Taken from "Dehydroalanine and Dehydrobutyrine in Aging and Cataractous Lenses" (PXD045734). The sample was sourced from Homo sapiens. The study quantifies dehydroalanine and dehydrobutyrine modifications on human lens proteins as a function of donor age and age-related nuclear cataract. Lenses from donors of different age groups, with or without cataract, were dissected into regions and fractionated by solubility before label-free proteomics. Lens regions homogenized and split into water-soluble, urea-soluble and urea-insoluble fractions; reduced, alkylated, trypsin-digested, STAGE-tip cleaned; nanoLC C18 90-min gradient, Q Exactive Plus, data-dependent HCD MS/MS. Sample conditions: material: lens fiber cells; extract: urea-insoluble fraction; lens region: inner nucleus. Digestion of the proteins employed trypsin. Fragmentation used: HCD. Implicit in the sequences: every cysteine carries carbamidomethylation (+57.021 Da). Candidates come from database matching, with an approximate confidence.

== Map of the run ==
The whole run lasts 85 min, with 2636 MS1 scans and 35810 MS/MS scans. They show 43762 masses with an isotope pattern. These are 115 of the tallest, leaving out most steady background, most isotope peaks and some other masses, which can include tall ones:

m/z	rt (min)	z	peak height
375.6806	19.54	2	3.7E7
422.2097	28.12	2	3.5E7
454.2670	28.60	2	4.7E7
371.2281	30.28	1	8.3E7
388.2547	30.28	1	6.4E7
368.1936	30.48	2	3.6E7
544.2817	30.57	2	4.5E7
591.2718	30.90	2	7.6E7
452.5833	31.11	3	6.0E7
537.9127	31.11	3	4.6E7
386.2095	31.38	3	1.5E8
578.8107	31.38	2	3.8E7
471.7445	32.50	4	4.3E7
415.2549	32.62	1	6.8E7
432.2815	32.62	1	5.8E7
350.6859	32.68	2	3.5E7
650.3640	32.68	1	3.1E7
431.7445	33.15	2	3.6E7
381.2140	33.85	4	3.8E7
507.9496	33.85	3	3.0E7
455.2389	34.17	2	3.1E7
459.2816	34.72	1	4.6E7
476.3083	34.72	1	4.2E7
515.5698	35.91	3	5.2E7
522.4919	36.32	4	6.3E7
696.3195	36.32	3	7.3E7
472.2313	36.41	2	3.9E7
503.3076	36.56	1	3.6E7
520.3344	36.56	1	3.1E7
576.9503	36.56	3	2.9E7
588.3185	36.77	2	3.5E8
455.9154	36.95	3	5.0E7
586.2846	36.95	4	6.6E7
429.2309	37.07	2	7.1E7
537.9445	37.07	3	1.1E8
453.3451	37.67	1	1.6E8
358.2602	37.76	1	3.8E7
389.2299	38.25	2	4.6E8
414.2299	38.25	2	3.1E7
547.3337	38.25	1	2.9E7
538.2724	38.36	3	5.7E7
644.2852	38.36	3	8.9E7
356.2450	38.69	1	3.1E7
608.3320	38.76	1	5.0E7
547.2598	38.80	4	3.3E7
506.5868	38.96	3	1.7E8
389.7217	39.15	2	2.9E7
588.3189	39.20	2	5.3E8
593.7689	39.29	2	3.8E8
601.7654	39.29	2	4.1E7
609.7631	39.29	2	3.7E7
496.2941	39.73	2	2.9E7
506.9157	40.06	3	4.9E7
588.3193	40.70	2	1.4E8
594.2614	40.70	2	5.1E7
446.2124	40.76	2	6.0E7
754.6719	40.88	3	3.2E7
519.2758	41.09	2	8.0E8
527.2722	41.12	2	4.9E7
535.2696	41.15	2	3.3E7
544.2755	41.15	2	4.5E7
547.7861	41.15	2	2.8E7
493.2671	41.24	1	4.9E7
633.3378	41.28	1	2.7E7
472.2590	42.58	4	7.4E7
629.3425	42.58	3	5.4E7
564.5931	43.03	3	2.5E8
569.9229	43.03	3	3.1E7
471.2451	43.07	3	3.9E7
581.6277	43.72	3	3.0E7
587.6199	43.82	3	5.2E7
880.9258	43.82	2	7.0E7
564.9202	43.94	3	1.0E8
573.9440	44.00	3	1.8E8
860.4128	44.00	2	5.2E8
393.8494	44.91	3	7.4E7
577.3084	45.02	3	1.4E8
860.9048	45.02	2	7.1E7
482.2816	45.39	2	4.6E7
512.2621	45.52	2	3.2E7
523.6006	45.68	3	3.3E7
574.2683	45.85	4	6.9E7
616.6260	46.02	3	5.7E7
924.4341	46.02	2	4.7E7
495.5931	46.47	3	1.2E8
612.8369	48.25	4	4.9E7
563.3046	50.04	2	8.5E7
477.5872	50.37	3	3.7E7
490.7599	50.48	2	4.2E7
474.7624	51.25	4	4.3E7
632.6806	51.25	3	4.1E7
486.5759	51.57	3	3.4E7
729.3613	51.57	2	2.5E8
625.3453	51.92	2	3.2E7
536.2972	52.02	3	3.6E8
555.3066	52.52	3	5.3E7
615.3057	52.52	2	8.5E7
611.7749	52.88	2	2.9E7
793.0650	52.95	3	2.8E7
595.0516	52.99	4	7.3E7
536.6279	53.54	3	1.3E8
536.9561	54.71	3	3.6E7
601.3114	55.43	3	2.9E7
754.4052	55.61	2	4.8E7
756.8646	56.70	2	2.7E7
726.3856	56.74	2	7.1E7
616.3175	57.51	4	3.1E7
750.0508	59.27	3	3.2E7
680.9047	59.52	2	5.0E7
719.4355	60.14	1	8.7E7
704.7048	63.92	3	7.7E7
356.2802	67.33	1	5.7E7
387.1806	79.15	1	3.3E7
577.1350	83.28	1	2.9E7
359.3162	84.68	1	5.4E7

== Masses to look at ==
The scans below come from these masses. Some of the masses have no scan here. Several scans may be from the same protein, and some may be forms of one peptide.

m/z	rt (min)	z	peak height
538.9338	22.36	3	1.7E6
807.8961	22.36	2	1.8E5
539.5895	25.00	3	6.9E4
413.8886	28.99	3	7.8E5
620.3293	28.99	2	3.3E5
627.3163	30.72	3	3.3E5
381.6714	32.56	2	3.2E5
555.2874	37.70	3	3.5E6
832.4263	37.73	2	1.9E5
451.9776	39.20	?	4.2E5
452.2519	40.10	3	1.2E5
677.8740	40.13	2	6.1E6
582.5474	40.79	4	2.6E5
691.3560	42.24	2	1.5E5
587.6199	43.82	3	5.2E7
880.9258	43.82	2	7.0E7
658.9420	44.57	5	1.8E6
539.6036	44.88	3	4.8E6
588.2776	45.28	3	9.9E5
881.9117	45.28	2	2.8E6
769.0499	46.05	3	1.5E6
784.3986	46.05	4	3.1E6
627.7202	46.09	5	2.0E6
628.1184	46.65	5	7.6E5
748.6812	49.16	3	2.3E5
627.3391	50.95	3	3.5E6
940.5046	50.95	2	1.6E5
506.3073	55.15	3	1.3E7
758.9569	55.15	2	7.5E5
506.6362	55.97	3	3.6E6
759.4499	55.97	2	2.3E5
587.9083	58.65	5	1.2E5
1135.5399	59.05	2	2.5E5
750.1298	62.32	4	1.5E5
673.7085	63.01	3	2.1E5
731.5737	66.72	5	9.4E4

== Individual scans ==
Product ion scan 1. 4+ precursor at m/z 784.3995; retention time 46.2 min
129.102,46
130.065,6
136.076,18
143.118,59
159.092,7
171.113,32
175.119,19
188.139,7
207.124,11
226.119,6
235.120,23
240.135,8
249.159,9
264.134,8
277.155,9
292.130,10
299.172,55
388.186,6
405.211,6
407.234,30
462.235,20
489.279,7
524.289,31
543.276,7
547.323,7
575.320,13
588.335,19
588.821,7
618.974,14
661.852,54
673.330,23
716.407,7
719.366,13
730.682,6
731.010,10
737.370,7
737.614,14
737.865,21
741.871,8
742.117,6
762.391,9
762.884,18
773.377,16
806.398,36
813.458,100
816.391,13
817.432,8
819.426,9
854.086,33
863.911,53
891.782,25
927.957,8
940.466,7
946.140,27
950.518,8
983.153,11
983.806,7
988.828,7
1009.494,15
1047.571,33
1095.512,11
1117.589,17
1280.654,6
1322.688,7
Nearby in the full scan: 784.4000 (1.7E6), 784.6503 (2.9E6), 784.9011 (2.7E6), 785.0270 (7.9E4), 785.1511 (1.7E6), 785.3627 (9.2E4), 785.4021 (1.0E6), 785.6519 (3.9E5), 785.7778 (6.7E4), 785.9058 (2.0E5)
Shortlist:
#1 GLQYLLEKGDYKDSSDFGAPHPQVQSVR (99%)
Protein: Beta-crystallin B2 (CRYBB2, P43320)
Fragment assignments: 136.08 imm. Y; 143.12 a2+; 171.11 b2+; 175.12 y1+; 207.12 internal PH-CO; 226.12 internal PQ; 235.12 internal PH; 249.16 internal YL-CO; 264.13 internal QY-CO; 277.16 internal YL; 292.13 internal QY; 299.17 b3+; 405.21 internal LQY; 407.23 y7++; 462.24 b4+; 489.28 y4+; 524.29 y9++; 547.32 a5+; 575.32 b5+; 618.97 y17+++; 661.85 y12++; 673.33 y18+++; 716.41 y6+; 719.37 y13++; 730.68 y20+++; 731.01 y20+++ isotope; 741.87 y26++++; 742.12 y26++++ isotope; 762.39 b13++; 762.88 y14++; 773.38 y21+++; 806.40 y15++; 813.46 y7+; 816.39 y22+++; 854.09 y23+++; 863.91 y16++; 891.78 y24+++; 927.96 y17++; 946.14 y25+++; 950.52 y8+; 988.83 y26+++; 1009.49 y18++; 1047.57 y9+; 1095.51 y20++; 1117.59 b10+; 1280.65 b11+; 1322.69 y12+

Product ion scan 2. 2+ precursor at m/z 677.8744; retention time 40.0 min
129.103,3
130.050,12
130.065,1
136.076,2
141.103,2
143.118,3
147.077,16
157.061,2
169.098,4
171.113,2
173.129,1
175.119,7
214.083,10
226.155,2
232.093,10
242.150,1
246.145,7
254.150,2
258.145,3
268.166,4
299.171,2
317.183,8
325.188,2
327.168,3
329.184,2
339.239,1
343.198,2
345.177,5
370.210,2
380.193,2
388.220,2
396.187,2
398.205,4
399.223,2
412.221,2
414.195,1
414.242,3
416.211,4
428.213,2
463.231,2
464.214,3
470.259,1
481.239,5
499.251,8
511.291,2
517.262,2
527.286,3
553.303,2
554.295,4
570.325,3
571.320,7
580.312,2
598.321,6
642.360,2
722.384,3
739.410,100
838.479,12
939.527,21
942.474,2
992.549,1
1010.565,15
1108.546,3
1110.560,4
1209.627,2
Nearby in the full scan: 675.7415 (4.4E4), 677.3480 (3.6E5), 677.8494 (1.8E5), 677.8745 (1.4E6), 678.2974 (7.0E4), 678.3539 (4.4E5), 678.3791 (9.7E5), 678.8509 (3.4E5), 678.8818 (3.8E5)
Shortlist:
#1 SSGLATVPAPGLER (99%)
Protein: Phakinin (BFSP2, Q13515)
Fragment assignments: 141.10 internal PA-CO; 143.12 internal GL-CO; 147.08 a2+; 157.06 b2-H2O+; 169.10 internal PA; 171.11 internal GL; 175.12 y1+; 214.08 b3-H2O+; 232.09 b3+; 242.15 internal GLA; 258.15 internal SGL; 268.17 internal VPA; 317.18 a4+; 327.17 b4-H2O+; 329.18 internal SGLA; 343.20 internal GLAT; 345.18 b4+; 370.21 y7++; 388.22 a5+; 398.21 b5-H2O+; 416.21 b5+; 499.25 b6-H2O+; 517.26 b6+; 554.30 y5-NH3+; 571.32 y5+; 598.32 b7-H2O+; 642.36 y6+; 722.38 y7-NH3+; 739.41 y7+; 838.48 y8+; 939.53 y9+; 992.55 y10-H2O+; 1010.57 y10+

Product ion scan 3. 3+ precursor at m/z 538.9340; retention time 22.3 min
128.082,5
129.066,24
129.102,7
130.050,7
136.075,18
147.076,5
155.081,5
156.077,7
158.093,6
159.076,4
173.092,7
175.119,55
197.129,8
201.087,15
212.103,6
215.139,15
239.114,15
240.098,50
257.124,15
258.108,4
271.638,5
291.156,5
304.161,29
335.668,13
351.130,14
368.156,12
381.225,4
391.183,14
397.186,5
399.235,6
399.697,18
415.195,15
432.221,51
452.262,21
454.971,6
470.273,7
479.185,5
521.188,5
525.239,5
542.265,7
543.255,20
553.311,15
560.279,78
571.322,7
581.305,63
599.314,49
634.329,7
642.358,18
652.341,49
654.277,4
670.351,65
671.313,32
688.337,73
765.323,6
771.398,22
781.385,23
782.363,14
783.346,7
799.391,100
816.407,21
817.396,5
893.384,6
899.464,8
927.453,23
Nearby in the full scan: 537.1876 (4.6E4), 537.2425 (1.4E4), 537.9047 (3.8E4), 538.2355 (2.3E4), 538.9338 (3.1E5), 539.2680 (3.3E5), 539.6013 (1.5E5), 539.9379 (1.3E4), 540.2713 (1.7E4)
Shortlist:
#1 EIRAEAEQQQQER (99%)
Protein: Phakinin (BFSP2, Q13515)
Fragment assignments: 158.09 y1-NH3+; 173.09 internal AE-CO; 175.12 y1+; 201.09 internal AE; 215.14 a2+; 240.10 internal EQ-H2O; 257.12 internal QQ; 258.11 internal EQ; 271.64 y4-H2O++; 291.16 b5-H2O++; 304.16 y2+; 335.67 y5-H2O++; 381.23 b3-H2O+; 399.24 b3+; 399.70 y6-H2O++; 415.20 y3-NH3+; 432.22 y3+; 452.26 b4-H2O+; 470.27 b4+; 542.27 y4-H2O+; 543.26 y4-NH3+; 560.28 y4+; 571.32 a5+; 581.31 b5-H2O+; 599.31 b5+; 642.36 a6+; 652.34 b6-H2O+; 670.35 b6+; 671.31 y5-NH3+; 688.34 y5+; 771.40 a7+; 781.39 b7-H2O+; 782.36 b7-NH3+; 799.39 b7+; 899.46 a8+; 927.45 b8+

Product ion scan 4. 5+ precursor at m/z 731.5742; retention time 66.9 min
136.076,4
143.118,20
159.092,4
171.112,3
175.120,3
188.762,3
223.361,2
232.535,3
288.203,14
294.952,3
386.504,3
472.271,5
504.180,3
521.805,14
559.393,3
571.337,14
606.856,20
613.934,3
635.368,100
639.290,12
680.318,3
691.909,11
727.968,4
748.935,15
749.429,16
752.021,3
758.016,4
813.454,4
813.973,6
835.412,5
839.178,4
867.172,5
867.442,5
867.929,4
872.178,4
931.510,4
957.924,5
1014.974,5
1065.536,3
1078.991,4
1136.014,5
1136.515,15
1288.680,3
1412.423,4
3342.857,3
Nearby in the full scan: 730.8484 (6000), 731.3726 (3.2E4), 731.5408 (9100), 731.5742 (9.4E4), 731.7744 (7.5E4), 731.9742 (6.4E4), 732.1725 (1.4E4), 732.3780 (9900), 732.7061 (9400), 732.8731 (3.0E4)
Shortlist:
#1 GLEN(deam)TLHDAKHWHDMELQN(deam)LGAVVGRLEAELR (40%)
#2 GLENTLHDAKHWHDMELQN(deam)LGAVVGRLEAELR isolated at M+1 (25%)
#3 GLEN(deam)TLHDAKHWHDMELQ(deam)NLGAVVGRLEAELR (5%)
#4 anything else (30%)
Protein: Phakinin (BFSP2, Q13515), if the peptide is right
Fragment assignments, taking the likeliest candidate: 143.12 a2+; 159.09 imm. W; 171.11 b2+; 175.12 y1+; 288.20 y2+; 472.27 y8++; 521.81 y9++; 571.34 y10++; 606.86 y11++; 635.37 y12++; 639.29 b16+++; 691.91 y13++; 727.97 precursor-H2O^5; 749.43 y14++; 758.02 b19+++; 813.45 y15++; 1014.97 b17++; 1078.99 b18++; 1136.52 b19++

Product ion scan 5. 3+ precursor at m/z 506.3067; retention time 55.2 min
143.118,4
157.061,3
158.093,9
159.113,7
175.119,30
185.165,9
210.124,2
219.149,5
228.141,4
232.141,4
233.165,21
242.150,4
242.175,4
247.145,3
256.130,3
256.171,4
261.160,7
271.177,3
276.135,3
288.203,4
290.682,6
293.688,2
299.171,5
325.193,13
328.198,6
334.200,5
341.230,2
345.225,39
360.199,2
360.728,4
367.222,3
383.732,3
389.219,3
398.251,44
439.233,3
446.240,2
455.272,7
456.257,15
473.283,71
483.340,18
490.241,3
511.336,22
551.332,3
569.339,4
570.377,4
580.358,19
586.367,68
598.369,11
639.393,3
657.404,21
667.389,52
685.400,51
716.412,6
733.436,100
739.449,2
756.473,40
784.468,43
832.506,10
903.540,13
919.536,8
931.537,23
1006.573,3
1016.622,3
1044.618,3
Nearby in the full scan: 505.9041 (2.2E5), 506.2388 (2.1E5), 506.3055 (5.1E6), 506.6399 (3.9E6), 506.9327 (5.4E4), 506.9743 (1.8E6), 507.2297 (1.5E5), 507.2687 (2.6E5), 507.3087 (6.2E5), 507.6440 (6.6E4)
Shortlist:
#1 RALGISSVFLQGLR (99%)
Protein: Phakinin (BFSP2, Q13515)
Fragment assignments: 158.09 y1-NH3+; 175.12 y1+; 219.15 internal VF-CO; 233.17 internal FL-CO; 242.15 internal LQ; 247.15 internal VF; 256.17 b5++; 261.16 internal FL; 271.18 y2-NH3+; 288.20 y2+; 290.68 b6-H2O++; 293.69 y5++; 299.17 internal LQG; 328.20 y3-NH3+; 334.20 b7-H2O++; 341.23 b3+; 345.23 y3+; 367.22 y6++; 383.73 b8-H2O++; 389.22 internal FLQ; 398.25 b4+; 446.24 internal FLQG; 455.27 y4-H2O+; 456.26 y4-NH3+; 473.28 y4+; 483.34 a5+; 511.34 b5+; 569.34 y5-NH3+; 570.38 a6+; 580.36 b6-H2O+; 586.37 y5+; 598.37 b6+; 657.40 a7+; 667.39 b7-H2O+; 685.40 b7+; 716.41 y6-NH3+; 733.44 y6+; 756.47 a8+; 784.47 b8+; 832.51 y7+; 903.54 a9+; 919.54 y8+; 931.54 b9+; 1006.57 y9+; 1016.62 a10+; 1044.62 b10+

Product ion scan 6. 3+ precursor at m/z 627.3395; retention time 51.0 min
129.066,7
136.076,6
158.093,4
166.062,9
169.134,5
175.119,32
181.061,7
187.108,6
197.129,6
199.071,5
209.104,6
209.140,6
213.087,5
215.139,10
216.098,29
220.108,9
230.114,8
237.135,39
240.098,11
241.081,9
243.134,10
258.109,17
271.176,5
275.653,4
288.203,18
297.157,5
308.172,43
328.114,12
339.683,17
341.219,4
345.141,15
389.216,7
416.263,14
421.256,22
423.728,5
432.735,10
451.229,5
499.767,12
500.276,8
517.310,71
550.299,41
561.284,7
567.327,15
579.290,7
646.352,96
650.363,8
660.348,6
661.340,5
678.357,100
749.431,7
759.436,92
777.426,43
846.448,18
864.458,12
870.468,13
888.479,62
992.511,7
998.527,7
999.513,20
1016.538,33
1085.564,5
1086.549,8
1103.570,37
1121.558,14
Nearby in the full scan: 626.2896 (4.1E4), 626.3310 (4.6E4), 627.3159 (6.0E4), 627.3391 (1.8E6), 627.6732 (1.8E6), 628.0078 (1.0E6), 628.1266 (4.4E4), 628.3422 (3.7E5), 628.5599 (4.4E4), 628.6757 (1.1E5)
Shortlist:
#1 VHALEQVSQELETQLR (99%)
Protein: Phakinin (BFSP2, Q13515)
Fragment assignments: 158.09 y1-NH3+; 175.12 y1+; 187.11 internal VS; 209.10 internal HA; 209.14 a2+; 215.14 internal LE-CO; 216.10 internal SQ; 230.11 internal TQ; 237.14 b2+; 240.10 internal EQ-H2O; 243.13 internal LE; 258.11 internal EQ; 271.18 y2-NH3+; 275.65 b5++; 288.20 y2+; 308.17 b3+; 339.68 b6++; 345.14 internal SQE; 389.22 b7++; 416.26 y3+; 421.26 b4+; 423.73 b8-H2O++; 432.74 b8++; 451.23 internal HALE; 499.77 y8-H2O++; 517.31 y4+; 550.30 b5+; 561.28 b10++; 646.35 y5+; 650.36 a6+; 660.35 b6-H2O+; 678.36 b6+; 749.43 a7+; 759.44 y6+; 777.43 b7+; 846.45 b8-H2O+; 864.46 b8+; 870.47 y7-H2O+; 888.48 y7+; 992.51 b9+; 998.53 y8-H2O+; 999.51 y8-NH3+; 1016.54 y8+; 1085.56 y9-H2O+; 1086.55 y9-NH3+; 1103.57 y9+; 1121.56 b10+

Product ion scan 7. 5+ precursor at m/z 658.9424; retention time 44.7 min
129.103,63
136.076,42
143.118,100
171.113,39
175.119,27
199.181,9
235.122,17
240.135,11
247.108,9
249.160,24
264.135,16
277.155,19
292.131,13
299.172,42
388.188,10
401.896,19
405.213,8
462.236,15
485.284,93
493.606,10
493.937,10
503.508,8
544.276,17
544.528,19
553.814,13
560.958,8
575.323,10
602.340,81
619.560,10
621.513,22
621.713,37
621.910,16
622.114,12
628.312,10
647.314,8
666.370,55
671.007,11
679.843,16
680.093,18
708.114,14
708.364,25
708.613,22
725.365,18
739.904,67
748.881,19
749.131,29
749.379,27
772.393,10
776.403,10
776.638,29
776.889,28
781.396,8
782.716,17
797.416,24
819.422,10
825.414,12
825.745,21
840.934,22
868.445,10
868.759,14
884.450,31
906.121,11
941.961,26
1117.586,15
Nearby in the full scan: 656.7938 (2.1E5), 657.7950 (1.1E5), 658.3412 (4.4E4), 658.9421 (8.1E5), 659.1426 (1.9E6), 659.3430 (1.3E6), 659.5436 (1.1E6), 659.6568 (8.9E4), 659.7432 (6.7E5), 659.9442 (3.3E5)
Compared with scan 1, this peptide measures about 156.11 Da heavier. Recurring here: that scan's b2+, b3+, b4+, b5+, b10+ and y1+. Shifted by that mass, divided by the ion's charge: that scan's y7++ to 485.28 (y8++ here), y9++ to 602.34 (y10++ here), y12++ to 739.90 (y13++ here), y13++ to 797.42 (y14++ here), y14++ to 840.93 (y15++ here).
Shortlist:
#1 GLQYLLEKGDYKDSSDFGAPHPQVQSVRR (99%)
Protein: Beta-crystallin B2 (CRYBB2, P43320)
Fragment assignments: 136.08 imm. Y; 143.12 a2+; 171.11 b2+; 175.12 y1+; 235.12 internal PH; 249.16 internal YL-CO; 264.14 internal QY-CO; 277.16 internal YL; 292.13 internal QY; 299.17 b3+; 401.90 y10+++; 405.21 internal LQY; 462.24 b4+; 485.28 y8++; 493.61 y13+++; 493.94 y13+++ isotope; 553.81 y9++; 560.96 y15+++; 575.32 b5+; 602.34 y10++; 628.31 y17+++; 666.37 y12++; 671.01 y18+++; 725.37 y19+++; 739.90 y13++; 782.72 y21+++; 797.42 y14++; 825.41 y22+++; 825.75 y22+++ isotope; 840.93 y15++; 884.45 y16++; 906.12 y24+++; 941.96 y17++; 1117.59 b10+

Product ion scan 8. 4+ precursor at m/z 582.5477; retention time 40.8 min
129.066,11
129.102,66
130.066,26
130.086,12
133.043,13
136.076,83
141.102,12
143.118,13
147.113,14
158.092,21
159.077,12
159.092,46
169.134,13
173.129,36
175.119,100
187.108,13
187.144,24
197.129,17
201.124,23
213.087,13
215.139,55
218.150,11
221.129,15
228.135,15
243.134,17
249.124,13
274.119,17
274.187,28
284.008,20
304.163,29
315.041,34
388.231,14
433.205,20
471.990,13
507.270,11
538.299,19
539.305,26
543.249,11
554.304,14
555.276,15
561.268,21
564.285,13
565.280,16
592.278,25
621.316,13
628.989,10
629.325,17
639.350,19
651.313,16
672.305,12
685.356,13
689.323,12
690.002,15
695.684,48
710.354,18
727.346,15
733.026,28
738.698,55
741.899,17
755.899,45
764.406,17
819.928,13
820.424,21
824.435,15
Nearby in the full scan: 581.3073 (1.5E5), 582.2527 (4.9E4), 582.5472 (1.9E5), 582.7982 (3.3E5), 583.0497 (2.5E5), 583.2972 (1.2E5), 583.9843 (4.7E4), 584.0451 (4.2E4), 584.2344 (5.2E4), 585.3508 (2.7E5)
Shortlist:
#1 LEAELREIRAEAEQQQQ(deam)ER (95%)
Protein: Phakinin (BFSP2, Q13515)
Fragment assignments: 158.09 y1-NH3+; 175.12 y1+; 215.14 a2+; 243.13 b2+; 304.16 y2+; 433.21 y3+; 543.25 y4-H2O+; 561.27 y4+; 628.99 y15+++; 629.33 y15+++ isotope; 689.32 y5+; 695.68 y17+++; 738.70 y18+++; 755.90 b13++; 819.93 b14++; 820.42 b14++ isotope

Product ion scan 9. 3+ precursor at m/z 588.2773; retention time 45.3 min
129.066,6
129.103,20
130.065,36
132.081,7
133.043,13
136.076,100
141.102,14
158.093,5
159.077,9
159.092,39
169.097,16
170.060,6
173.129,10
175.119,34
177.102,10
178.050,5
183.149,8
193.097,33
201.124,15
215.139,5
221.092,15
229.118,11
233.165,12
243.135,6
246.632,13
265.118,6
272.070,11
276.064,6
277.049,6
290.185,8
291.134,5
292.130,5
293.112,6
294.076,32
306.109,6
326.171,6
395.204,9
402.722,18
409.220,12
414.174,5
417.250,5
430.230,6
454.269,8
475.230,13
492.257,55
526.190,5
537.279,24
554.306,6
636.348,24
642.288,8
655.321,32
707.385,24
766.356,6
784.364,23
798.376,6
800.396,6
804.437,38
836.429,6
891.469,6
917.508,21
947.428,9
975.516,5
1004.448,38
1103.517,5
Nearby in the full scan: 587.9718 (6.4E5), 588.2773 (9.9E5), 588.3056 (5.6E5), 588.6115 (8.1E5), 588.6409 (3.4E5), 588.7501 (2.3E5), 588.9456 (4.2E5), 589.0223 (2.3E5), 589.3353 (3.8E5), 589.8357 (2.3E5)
Shortlist:
#1 VQ(deam)SGTWVGYQ(deam)YPGYR (98%)
Protein: Beta-crystallin B2 (CRYBB2, P43320)
Fragment assignments: 136.08 imm. Y; 158.09 y1-NH3+; 159.08 internal GT; 159.09 imm. W; 175.12 y1+; 193.10 internal GY-CO; 201.12 a2+; 221.09 internal GY; 229.12 b2+; 246.63 y4++; 265.12 internal YQ(deam)-CO; 293.11 internal YQ(deam); 395.20 y3+; 475.23 y4-NH3+; 492.26 y4+; 642.29 b6-H2O+; 655.32 y5+; 784.36 y6+; 798.38 b8-H2O+; 947.43 y7+; 1004.45 y8+; 1103.52 y9+

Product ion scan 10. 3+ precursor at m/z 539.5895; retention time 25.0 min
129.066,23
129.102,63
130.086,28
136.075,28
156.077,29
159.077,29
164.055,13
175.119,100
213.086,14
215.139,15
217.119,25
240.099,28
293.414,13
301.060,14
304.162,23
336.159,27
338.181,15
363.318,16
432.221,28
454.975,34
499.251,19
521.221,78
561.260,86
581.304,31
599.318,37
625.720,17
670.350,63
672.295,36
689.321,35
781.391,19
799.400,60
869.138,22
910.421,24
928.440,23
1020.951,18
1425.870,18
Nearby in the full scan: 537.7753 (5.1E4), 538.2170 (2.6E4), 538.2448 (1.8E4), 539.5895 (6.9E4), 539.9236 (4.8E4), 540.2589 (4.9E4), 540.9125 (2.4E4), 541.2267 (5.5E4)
Against scan 3, this peptide measures about 1.97 Da heavier. Recurring here: scan 3's b5+, b6+, b7+, y1+, y2+ and y3+.
Shortlist:
#1 EIRAEAEQ(deam)QQ(deam)QER (90%)
#2 EIRAEAEQ(deam)QQQ(deam)ER (5%)
Protein: Phakinin (BFSP2, Q13515)
Fragment assignments, taking the likeliest candidate: 175.12 y1+; 215.14 a2+; 304.16 y2+; 336.16 y5-H2O++; 432.22 y3+; 561.26 y4+; 581.30 b5-H2O+; 599.32 b5+; 670.35 b6+; 672.30 y5-NH3+; 689.32 y5+; 781.39 b7-H2O+; 799.40 b7+; 910.42 b8-H2O+; 928.44 b8+

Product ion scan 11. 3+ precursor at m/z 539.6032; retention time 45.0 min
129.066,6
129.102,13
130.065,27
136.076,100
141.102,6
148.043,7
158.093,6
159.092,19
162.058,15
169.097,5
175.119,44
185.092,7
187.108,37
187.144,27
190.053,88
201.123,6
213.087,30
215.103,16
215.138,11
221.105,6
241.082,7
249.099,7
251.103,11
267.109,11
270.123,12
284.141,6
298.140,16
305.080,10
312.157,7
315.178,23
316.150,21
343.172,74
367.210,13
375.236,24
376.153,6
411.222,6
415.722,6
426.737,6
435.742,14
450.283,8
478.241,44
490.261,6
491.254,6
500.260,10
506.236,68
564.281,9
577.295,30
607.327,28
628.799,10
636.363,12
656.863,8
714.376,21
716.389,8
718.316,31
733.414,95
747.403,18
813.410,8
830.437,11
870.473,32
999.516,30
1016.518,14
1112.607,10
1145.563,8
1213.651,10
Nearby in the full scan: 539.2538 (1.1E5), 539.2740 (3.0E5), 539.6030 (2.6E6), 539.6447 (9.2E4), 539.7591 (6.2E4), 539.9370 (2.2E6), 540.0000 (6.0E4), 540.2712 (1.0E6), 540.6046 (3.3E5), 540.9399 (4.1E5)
Shortlist: no peptide assigned

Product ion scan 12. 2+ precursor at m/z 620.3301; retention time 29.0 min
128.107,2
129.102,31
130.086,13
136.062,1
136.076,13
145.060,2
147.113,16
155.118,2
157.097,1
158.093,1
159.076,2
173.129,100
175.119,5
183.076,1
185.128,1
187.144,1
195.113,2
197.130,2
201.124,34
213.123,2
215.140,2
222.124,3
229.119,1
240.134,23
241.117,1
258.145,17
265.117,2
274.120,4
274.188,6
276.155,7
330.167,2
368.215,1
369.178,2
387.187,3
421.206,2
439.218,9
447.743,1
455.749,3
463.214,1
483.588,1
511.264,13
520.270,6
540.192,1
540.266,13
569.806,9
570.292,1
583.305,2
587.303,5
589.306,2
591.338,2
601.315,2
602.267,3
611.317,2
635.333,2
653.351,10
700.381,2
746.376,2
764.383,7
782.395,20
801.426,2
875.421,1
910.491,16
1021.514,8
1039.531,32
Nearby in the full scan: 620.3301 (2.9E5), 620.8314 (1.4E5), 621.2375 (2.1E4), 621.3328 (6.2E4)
Shortlist:
#1 TVEKELTYEK (99%)
Protein: Serpin B6 (SERPINB6, P35237)
Fragment assignments: 129.10 y1-H2O+; 130.09 y1-NH3+; 136.08 imm. Y; 147.11 y1+; 173.13 a2+; 187.14 internal LT-CO; 197.13 internal LT-H2O; 201.12 b2+; 215.14 internal LT; 229.12 internal VE; 258.15 y2-H2O+; 265.12 internal TY; 276.16 y2+; 330.17 b3+; 369.18 internal EKE-H2O; 387.19 internal EKE; 421.21 y3-H2O+; 439.22 y3+; 455.75 y7++; 511.26 y8-H2O++; 520.27 y8++; 540.27 y4+; 569.81 y9++; 587.30 b5+; 611.32 precursor-H2O++; 653.35 y5+; 764.38 y6-H2O+; 782.40 y6+; 910.49 y7+; 1021.51 y8-H2O+; 1039.53 y8+

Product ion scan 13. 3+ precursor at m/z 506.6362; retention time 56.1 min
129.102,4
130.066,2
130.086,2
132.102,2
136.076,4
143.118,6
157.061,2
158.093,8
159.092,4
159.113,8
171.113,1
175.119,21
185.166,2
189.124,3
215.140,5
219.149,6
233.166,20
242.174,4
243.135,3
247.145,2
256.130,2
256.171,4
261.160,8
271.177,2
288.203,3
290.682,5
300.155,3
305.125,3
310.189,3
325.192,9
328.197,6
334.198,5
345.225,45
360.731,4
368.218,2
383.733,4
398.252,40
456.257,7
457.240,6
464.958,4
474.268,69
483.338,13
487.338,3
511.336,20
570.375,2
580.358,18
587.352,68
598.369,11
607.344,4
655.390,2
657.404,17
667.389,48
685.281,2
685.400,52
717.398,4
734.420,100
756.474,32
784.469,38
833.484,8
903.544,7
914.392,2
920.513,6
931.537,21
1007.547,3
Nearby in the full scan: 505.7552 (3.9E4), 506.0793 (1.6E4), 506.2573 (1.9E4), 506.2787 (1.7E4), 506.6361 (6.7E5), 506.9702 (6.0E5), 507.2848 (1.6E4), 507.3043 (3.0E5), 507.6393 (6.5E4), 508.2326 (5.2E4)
Relative to scan 5, the neutral mass is about 0.99 Da heavier. Shared peaks include that scan's b5++, b6+, b7+, b8+, b9+, y1+, y2+ and y3+. Shifted by that mass: scan 5's y4+ to 474.27, y5+ to 587.35, y6+ to 734.42, y7+ to 833.48, y8+ to 920.51.
Shortlist:
#1 RALGISSVFLQ(deam)GLR (99%)
Protein: Phakinin (BFSP2, Q13515)
Fragment assignments: 143.12 internal LG-CO; 158.09 y1-NH3+; 171.11 internal LG; 175.12 y1+; 215.14 internal LQ(deam)-CO; 219.15 internal VF-CO; 233.17 internal FL-CO; 243.14 internal LQ(deam); 247.15 internal VF; 256.17 b5++; 261.16 internal FL; 271.18 y2-NH3+; 288.20 y2+; 290.68 b6-H2O++; 300.16 internal LQ(deam)G; 328.20 y3-NH3+; 334.20 b7-H2O++; 345.23 y3+; 383.73 b8-H2O++; 398.25 b4+; 456.26 y4-H2O+; 457.24 y4-NH3+; 474.27 y4+; 483.34 a5+; 511.34 b5+; 570.38 a6+; 580.36 b6-H2O+; 587.35 y5+; 598.37 b6+; 657.40 a7+; 667.39 b7-H2O+; 685.40 b7+; 717.40 y6-NH3+; 734.42 y6+; 756.47 a8+; 784.47 b8+; 833.48 y7+; 903.54 a9+; 920.51 y8+; 931.54 b9+; 1007.55 y9+

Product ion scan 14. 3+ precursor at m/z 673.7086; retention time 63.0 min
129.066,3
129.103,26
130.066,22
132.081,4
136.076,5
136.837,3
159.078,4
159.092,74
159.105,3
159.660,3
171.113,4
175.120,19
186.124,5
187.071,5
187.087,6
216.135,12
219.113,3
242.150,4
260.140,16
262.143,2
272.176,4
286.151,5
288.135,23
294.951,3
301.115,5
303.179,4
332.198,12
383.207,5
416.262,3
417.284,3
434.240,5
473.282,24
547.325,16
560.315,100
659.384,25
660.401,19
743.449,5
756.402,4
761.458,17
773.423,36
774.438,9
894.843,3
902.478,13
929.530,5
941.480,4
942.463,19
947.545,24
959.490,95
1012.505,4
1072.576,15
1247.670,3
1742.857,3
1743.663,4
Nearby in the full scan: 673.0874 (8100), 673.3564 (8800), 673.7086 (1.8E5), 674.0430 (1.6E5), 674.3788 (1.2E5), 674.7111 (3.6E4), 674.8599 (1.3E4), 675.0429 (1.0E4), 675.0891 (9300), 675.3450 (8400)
Shortlist:
#1 SKFALITWIGENVSGLQR (99%)
Protein: Coactosin-like protein (COTL1, Q14019)
Fragment assignments: 159.08 internal GE-CO; 159.09 imm. W; 171.11 internal IG; 175.12 y1+; 187.07 internal GE; 216.14 b2+; 219.11 internal FA; 242.15 internal LQ; 260.14 internal TW-CO; 286.15 y2-NH3+; 288.14 internal TW; 301.12 internal GEN; 303.18 y2+; 332.20 internal FAL; 416.26 y3+; 434.24 b4+; 473.28 y4+; 547.33 b5+; 560.32 y5+; 659.38 y6+; 660.40 b6+; 743.45 b7-H2O+; 756.40 y7-NH3+; 761.46 b7+; 773.42 y7+; 902.48 y8+; 929.53 b8-H2O+; 941.48 y9-H2O+; 942.46 y9-NH3+; 947.55 b8+; 959.49 y9+; 1072.58 y10+

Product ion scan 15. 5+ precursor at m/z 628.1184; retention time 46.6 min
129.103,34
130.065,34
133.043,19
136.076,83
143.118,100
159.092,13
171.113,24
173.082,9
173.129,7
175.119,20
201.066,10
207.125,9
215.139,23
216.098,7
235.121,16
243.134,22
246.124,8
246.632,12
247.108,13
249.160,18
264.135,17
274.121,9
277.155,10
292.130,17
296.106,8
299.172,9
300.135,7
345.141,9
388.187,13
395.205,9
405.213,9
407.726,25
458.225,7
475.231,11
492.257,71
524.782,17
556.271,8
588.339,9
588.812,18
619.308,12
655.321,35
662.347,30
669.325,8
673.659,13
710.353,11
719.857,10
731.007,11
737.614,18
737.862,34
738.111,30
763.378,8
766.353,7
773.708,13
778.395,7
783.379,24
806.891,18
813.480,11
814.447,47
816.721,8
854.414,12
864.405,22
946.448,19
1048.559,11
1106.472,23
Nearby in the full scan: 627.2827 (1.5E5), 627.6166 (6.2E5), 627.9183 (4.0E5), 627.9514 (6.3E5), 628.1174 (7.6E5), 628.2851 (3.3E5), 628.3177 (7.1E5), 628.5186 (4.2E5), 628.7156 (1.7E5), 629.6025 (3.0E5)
Shortlist:
#1 GLQYLLEKGDYKDSSDFGAPHPQ(deam)VQSVR isolated at M+1 (90%)
Protein: Beta-crystallin B2 (CRYBB2, P43320)
Fragment assignments: 136.08 imm. Y; 143.12 a2+; 171.11 b2+; 175.12 y1+; 207.13 internal PH-CO; 215.14 internal LE-CO; 216.10 internal QS; 235.12 internal PH; 243.13 internal LE; 249.16 internal YL-CO; 264.14 internal QY-CO; 277.16 internal YL; 292.13 internal QY; 299.17 b3+; 405.21 internal LQY; 407.73 y7++; 524.78 y9++; 588.81 y11++; 619.31 y17+++; 662.35 y12++; 673.66 y18+++; 719.86 y13++; 731.01 y20+++; 763.38 y14++; 773.71 y21+++; 806.89 y15++; 814.45 y7+; 816.72 y22+++; 854.41 y23+++; 864.41 y16++; 1048.56 y9+

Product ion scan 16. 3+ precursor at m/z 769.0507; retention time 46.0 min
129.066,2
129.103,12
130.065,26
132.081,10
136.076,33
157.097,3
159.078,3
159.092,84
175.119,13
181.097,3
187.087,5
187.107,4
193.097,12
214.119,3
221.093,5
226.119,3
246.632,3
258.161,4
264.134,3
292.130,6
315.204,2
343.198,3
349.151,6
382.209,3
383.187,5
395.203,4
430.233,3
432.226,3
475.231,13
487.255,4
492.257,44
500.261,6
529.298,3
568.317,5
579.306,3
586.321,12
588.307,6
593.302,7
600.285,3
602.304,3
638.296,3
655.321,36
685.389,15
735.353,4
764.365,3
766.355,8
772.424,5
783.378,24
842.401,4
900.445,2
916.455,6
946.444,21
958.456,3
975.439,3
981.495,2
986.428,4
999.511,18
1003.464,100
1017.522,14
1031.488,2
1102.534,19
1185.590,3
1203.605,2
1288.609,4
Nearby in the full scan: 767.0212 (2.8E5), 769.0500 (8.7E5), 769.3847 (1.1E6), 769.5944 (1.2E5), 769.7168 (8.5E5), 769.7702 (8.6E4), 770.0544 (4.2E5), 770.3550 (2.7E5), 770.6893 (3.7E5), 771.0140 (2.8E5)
Shortlist: no confident match

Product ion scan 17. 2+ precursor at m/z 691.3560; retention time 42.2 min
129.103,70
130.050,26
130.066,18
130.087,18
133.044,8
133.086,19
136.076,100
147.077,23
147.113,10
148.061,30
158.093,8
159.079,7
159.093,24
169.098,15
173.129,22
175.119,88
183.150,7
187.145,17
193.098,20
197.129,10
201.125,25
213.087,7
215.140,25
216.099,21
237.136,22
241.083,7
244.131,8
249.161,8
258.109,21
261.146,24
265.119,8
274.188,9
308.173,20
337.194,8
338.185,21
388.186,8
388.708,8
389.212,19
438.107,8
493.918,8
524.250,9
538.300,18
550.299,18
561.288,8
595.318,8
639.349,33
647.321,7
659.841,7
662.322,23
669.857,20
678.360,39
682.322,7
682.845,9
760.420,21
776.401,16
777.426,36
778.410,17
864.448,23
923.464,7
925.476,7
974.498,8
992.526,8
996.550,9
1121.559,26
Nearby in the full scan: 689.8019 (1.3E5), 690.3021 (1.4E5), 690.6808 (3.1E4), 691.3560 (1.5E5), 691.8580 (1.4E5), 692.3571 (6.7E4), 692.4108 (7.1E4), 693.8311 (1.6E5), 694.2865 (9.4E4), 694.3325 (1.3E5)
Relative to scan 6, this peptide measures about 498.30 Da lighter. Recurring here: scan 6's b5+, b6+, b7+, b7++, b8+, b9+, b10+ and b10++.
Shortlist:
#1 VHALEQVSQELE (99%)
Protein: Phakinin (BFSP2, Q13515)
Fragment assignments: 130.05 y1-H2O+; 148.06 y1+; 237.14 b2+; 261.15 y2+; 308.17 b3+; 389.21 b7++; 550.30 b5+; 561.29 b10++; 678.36 b6+; 682.85 precursor-NH3++; 777.43 b7+; 864.45 b8+; 974.50 b9-H2O+; 992.53 b9+; 1121.56 b10+

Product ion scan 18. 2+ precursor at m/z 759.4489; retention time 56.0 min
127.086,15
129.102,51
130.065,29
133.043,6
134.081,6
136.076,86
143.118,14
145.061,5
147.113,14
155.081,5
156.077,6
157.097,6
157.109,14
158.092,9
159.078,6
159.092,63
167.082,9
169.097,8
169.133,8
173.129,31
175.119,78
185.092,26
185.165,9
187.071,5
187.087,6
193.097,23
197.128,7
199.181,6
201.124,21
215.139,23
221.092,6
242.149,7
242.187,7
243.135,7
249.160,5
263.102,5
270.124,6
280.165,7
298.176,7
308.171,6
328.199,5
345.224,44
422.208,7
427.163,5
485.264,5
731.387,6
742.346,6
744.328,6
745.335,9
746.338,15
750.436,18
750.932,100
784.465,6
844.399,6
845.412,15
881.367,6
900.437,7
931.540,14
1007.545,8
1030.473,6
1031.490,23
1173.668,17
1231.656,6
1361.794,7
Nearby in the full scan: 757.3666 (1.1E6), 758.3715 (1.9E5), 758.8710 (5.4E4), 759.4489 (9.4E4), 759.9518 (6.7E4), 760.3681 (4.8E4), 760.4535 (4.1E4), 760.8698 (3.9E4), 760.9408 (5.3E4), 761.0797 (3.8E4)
Same neutral mass as scan 13, at another charge and at about the same time. The peaks in common include scan 13's b8+, b9+, y1+, y3+ and y9+.
Shortlist:
#1 RALGISSVFLQ(deam)GLR (80%)
#2 anything else (20%)
Protein: Phakinin (BFSP2, Q13515), if the peptide is right
Fragment assignments: 157.11 y1-H2O+; 158.09 y1-NH3+; 175.12 y1+; 242.15 internal ALG; 328.20 y3-NH3+; 345.22 y3+; 750.44 precursor-H2O++; 750.93 precursor-NH3++; 784.47 b8+; 931.54 b9+; 1007.55 y9+; 1173.67 b11+; 1361.79 y13+

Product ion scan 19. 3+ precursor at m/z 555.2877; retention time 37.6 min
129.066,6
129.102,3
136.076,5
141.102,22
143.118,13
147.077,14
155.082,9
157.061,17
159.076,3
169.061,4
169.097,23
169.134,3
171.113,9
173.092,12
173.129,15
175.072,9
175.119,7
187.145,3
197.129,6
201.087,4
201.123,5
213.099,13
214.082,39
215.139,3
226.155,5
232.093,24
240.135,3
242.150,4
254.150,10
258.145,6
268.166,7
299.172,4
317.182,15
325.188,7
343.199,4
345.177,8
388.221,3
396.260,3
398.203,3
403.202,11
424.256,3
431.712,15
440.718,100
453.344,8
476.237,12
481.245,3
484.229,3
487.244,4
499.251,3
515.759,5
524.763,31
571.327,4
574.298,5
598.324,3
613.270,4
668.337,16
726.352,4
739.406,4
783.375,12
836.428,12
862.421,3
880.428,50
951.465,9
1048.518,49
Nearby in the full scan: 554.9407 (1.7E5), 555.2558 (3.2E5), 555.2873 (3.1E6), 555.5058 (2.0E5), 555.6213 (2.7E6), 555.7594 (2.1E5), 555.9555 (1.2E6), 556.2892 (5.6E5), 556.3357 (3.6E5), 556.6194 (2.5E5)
Against scan 2, the neutral mass is about 309.11 Da heavier. Shared peaks include that scan's b3+ and b4+. Moved by the same mass, divided by the ion's charge: that scan's y1+ to 484.23 (y4+ here), y5+ to 880.43 (y8+ here), y6+ to 951.47 (y9+ here), y7+ to 1048.52 (y10+ here), y7++ to 524.76 (y10++ here).
Shortlist:
#1 SSGLATVPAPGLERDHG (99%)
Protein: Phakinin (BFSP2, Q13515)
Fragment assignments: 141.10 internal PA-CO; 143.12 internal GL-CO; 147.08 a2+; 155.08 internal PG; 157.06 b2-H2O+; 169.10 internal PA; 169.13 internal VP-CO; 171.11 internal GL; 173.09 internal AT; 173.13 internal TV-CO; 175.07 b2+; 197.13 internal VP; 201.12 internal TV; 213.10 y2+; 214.08 b3-H2O+; 232.09 b3+; 240.14 internal SGL-H2O; 242.15 internal GLA; 258.15 internal SGL; 268.17 internal VPA; 317.18 a4+; 343.20 internal GLAT; 345.18 b4+; 398.20 b5-H2O+; 431.71 y8-H2O++; 440.72 y8++; 476.24 y9++; 484.23 y4+; 499.25 b6-H2O+; 515.76 y10-H2O++; 524.76 y10++; 574.30 y11++; 598.32 b7-H2O+; 613.27 y5+; 668.34 internal PGLERD; 726.35 y6+; 783.38 y7+; 862.42 y8-H2O+; 880.43 y8+; 951.47 y9+; 1048.52 y10+

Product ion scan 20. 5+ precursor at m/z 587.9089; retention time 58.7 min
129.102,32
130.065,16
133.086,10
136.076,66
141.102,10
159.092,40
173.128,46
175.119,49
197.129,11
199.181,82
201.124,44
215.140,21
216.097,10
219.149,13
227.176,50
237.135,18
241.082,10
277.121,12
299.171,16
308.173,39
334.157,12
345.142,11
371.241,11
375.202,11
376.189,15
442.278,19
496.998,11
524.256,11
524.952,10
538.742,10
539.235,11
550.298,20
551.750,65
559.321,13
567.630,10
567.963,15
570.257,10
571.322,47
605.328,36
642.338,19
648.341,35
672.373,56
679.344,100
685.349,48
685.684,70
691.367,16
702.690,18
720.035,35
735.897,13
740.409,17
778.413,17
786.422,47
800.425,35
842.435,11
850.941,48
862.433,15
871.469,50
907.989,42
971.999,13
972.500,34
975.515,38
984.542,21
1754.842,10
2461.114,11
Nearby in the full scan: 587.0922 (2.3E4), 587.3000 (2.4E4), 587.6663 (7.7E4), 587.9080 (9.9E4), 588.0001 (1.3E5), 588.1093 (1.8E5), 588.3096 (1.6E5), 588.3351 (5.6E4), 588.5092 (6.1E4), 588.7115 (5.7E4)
Compared with scan 6, the neutral mass is about 1055.51 Da heavier. The peaks in common include that scan's b2+, b3+, b5+ and y1+.
Shortlist:
#1 VHALEQ(deam)VSQELETQ(deam)LRMHLESKATR (95%)
Protein: Phakinin (BFSP2, Q13515)
Fragment assignments: 175.12 y1+; 237.14 b2+; 308.17 b3+; 345.14 internal SQE; 550.30 b5+; 567.63 y14+++; 567.96 y14+++ isotope; 605.33 y15+++; 648.34 y16+++; 679.34 b6+; 691.37 y6+; 720.04 y18+++; 735.90 y12++; 778.41 b7+; 786.42 y13++; 842.44 y14-NH3++; 850.94 y14++; 972.00 y16++

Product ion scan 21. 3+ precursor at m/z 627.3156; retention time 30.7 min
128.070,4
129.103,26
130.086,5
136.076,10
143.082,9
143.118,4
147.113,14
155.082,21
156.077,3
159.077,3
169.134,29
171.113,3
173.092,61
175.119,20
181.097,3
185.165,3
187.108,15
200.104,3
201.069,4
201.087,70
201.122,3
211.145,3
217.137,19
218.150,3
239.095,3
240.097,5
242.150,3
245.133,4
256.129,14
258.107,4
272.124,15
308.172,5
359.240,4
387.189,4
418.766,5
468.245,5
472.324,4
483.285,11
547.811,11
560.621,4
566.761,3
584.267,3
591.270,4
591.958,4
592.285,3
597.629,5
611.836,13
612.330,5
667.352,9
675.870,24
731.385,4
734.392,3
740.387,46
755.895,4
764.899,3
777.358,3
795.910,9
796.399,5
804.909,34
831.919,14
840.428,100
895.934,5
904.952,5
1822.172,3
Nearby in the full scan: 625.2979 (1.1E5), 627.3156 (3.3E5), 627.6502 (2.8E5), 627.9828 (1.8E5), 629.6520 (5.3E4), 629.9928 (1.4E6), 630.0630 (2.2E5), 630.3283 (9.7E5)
Shortlist:
#1 AEAEQ(deam)QQQ(deam)ERAHLLAR (90%)
#2 AEAEQ(deam)QQ(deam)QERAHLLAR (5%)
Protein: Phakinin (BFSP2, Q13515)
Fragment assignments, taking the likeliest candidate: 173.09 a2+; 175.12 y1+; 201.09 b2+; 258.11 internal Q(deam)Q; 272.12 b3+; 359.24 y3+; 418.77 y7++; 472.32 y4+; 483.29 y8++; 547.81 y9++; 560.62 y14+++; 611.84 y10++; 667.35 y11-NH3++; 675.87 y11++; 731.39 y12-H2O++; 740.39 y12++; 795.91 y13-H2O++; 796.40 y13-NH3++; 804.91 y13++; 831.92 y14-NH3++; 840.43 y14++; 904.95 y15++

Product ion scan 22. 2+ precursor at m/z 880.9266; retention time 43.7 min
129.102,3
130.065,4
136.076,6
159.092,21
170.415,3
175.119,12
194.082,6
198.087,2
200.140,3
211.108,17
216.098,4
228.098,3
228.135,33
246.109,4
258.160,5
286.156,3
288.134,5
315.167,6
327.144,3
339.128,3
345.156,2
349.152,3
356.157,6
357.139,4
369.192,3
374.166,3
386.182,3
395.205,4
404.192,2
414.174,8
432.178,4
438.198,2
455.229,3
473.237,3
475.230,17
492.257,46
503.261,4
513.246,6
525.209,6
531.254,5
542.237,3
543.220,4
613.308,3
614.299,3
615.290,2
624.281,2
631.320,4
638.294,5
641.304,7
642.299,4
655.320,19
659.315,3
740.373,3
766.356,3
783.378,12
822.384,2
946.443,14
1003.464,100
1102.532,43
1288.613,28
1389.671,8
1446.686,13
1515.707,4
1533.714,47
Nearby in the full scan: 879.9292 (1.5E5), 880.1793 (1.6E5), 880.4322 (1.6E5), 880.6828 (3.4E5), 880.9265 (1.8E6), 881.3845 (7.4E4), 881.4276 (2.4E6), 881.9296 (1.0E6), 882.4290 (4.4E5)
Compared with scan 9, this peptide measures about 1.97 Da lighter. Shared peaks include scan 9's y1+, y3+, y4+ and y5+.
Shortlist:
#1 VQSGTWVGYQYPGYR (99%)
Protein: Beta-crystallin B2 (CRYBB2, P43320)
Fragment assignments: 136.08 imm. Y; 159.09 imm. W; 175.12 y1+; 198.09 internal QS-H2O; 200.14 a2+; 211.11 b2-NH3+; 216.10 internal QS; 228.10 internal SGT-H2O; 228.14 b2+; 246.11 internal SGT; 258.16 internal WV-CO; 286.16 internal WV; 288.13 internal TW; 315.17 b3+; 327.14 internal GTW-H2O; 345.16 internal GTW; 349.15 internal GYQ; 374.17 internal QSGT; 395.21 y3+; 455.23 b5-H2O+; 473.24 b5+; 475.23 y4-NH3+; 492.26 y4+; 631.32 a6+; 638.29 y5-NH3+; 641.30 b6-H2O+; 655.32 y5+; 659.32 b6+; 740.37 b7-H2O+; 766.36 y6-NH3+; 783.38 y6+; 822.38 y14-H2O++; 946.44 y7+; 1003.46 y8+; 1102.53 y9+; 1288.61 y10+; 1389.67 y11+; 1446.69 y12+; 1515.71 y13-H2O+; 1533.71 y13+

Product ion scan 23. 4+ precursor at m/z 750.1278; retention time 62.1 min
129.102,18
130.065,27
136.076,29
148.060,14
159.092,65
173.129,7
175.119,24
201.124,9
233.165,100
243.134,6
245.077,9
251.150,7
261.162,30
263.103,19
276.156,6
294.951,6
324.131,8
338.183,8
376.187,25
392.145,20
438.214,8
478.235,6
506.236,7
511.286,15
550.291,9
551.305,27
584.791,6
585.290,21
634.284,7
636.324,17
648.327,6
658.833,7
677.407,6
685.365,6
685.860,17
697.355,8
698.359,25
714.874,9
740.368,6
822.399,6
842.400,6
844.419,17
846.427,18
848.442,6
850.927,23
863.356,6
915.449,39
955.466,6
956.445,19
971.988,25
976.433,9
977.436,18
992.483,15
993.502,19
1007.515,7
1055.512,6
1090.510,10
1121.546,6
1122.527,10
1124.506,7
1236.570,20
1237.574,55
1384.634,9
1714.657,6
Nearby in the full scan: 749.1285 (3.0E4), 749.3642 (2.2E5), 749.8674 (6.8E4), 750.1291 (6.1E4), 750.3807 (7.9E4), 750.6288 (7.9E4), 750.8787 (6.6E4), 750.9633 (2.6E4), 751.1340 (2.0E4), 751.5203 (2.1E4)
Shortlist: unassigned

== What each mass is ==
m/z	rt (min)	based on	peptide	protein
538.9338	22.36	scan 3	EIRAEAEQQQQER	BFSP2
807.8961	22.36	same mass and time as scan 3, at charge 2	EIRAEAEQQQQER	BFSP2
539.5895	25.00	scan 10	EIRAEAEQ(deam)QQ(deam)QER (site uncertain)	BFSP2
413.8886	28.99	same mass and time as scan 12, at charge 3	TVEKELTYEK	SERPINB6
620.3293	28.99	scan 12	TVEKELTYEK	SERPINB6
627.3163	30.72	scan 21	AEAEQ(deam)QQQ(deam)ERAHLLAR (site uncertain)	BFSP2
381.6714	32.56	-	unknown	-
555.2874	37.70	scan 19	SSGLATVPAPGLERDHG	BFSP2
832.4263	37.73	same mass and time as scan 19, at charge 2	SSGLATVPAPGLERDHG	BFSP2
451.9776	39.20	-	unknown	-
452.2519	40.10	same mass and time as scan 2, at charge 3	SSGLATVPAPGLER	BFSP2
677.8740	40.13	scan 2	SSGLATVPAPGLER	BFSP2
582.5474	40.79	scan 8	LEAELREIRAEAEQQQQ(deam)ER	BFSP2
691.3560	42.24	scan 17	VHALEQVSQELE	BFSP2
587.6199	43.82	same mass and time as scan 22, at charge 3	VQSGTWVGYQYPGYR	CRYBB2
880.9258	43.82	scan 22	VQSGTWVGYQYPGYR	CRYBB2
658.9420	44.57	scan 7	GLQYLLEKGDYKDSSDFGAPHPQVQSVRR	CRYBB2
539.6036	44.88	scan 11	unknown	-
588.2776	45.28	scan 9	VQ(deam)SGTWVGYQ(deam)YPGYR	CRYBB2
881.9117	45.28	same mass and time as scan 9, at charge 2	VQ(deam)SGTWVGYQ(deam)YPGYR	CRYBB2
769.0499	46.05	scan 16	unknown	-
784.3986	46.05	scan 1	GLQYLLEKGDYKDSSDFGAPHPQVQSVR	CRYBB2
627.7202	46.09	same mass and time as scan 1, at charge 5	GLQYLLEKGDYKDSSDFGAPHPQVQSVR	CRYBB2
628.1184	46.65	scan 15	GLQYLLEKGDYKDSSDFGAPHPQ(deam)VQSVR isolated at M+1	CRYBB2
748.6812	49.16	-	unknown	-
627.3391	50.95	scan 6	VHALEQVSQELETQLR	BFSP2
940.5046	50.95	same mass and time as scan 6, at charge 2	VHALEQVSQELETQLR	BFSP2
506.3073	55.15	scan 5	RALGISSVFLQGLR	BFSP2
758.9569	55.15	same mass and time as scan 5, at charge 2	RALGISSVFLQGLR	BFSP2
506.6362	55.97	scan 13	RALGISSVFLQ(deam)GLR	BFSP2
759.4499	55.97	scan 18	RALGISSVFLQ(deam)GLR (uncertain)	BFSP2, if the peptide is right
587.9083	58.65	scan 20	VHALEQ(deam)VSQELETQ(deam)LRMHLESKATR	BFSP2
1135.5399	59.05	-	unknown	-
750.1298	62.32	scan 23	unknown	-
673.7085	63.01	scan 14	SKFALITWIGENVSGLQR	COTL1
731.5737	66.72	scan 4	GLEN(deam)TLHDAKHWHDMELQN(deam)LGAVVGRLEAELR (only a guess)	BFSP2, if the peptide is right

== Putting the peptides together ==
- Scans 1, 7, 9, 15 and 22: 3 peptides of Beta-crystallin B2 (CRYBB2, P43320). These scans cover residues 146-189 of its 205 residues.
- Scans 2, 3, 5, 6, 8, 10, 13, 17, 19, 20 and 21: 9 peptides of Phakinin (BFSP2, Q13515). These scans cover residues 76-106, 122-146 and 370-394 of its 415 residues. Scans 4 and 18 may belong here too.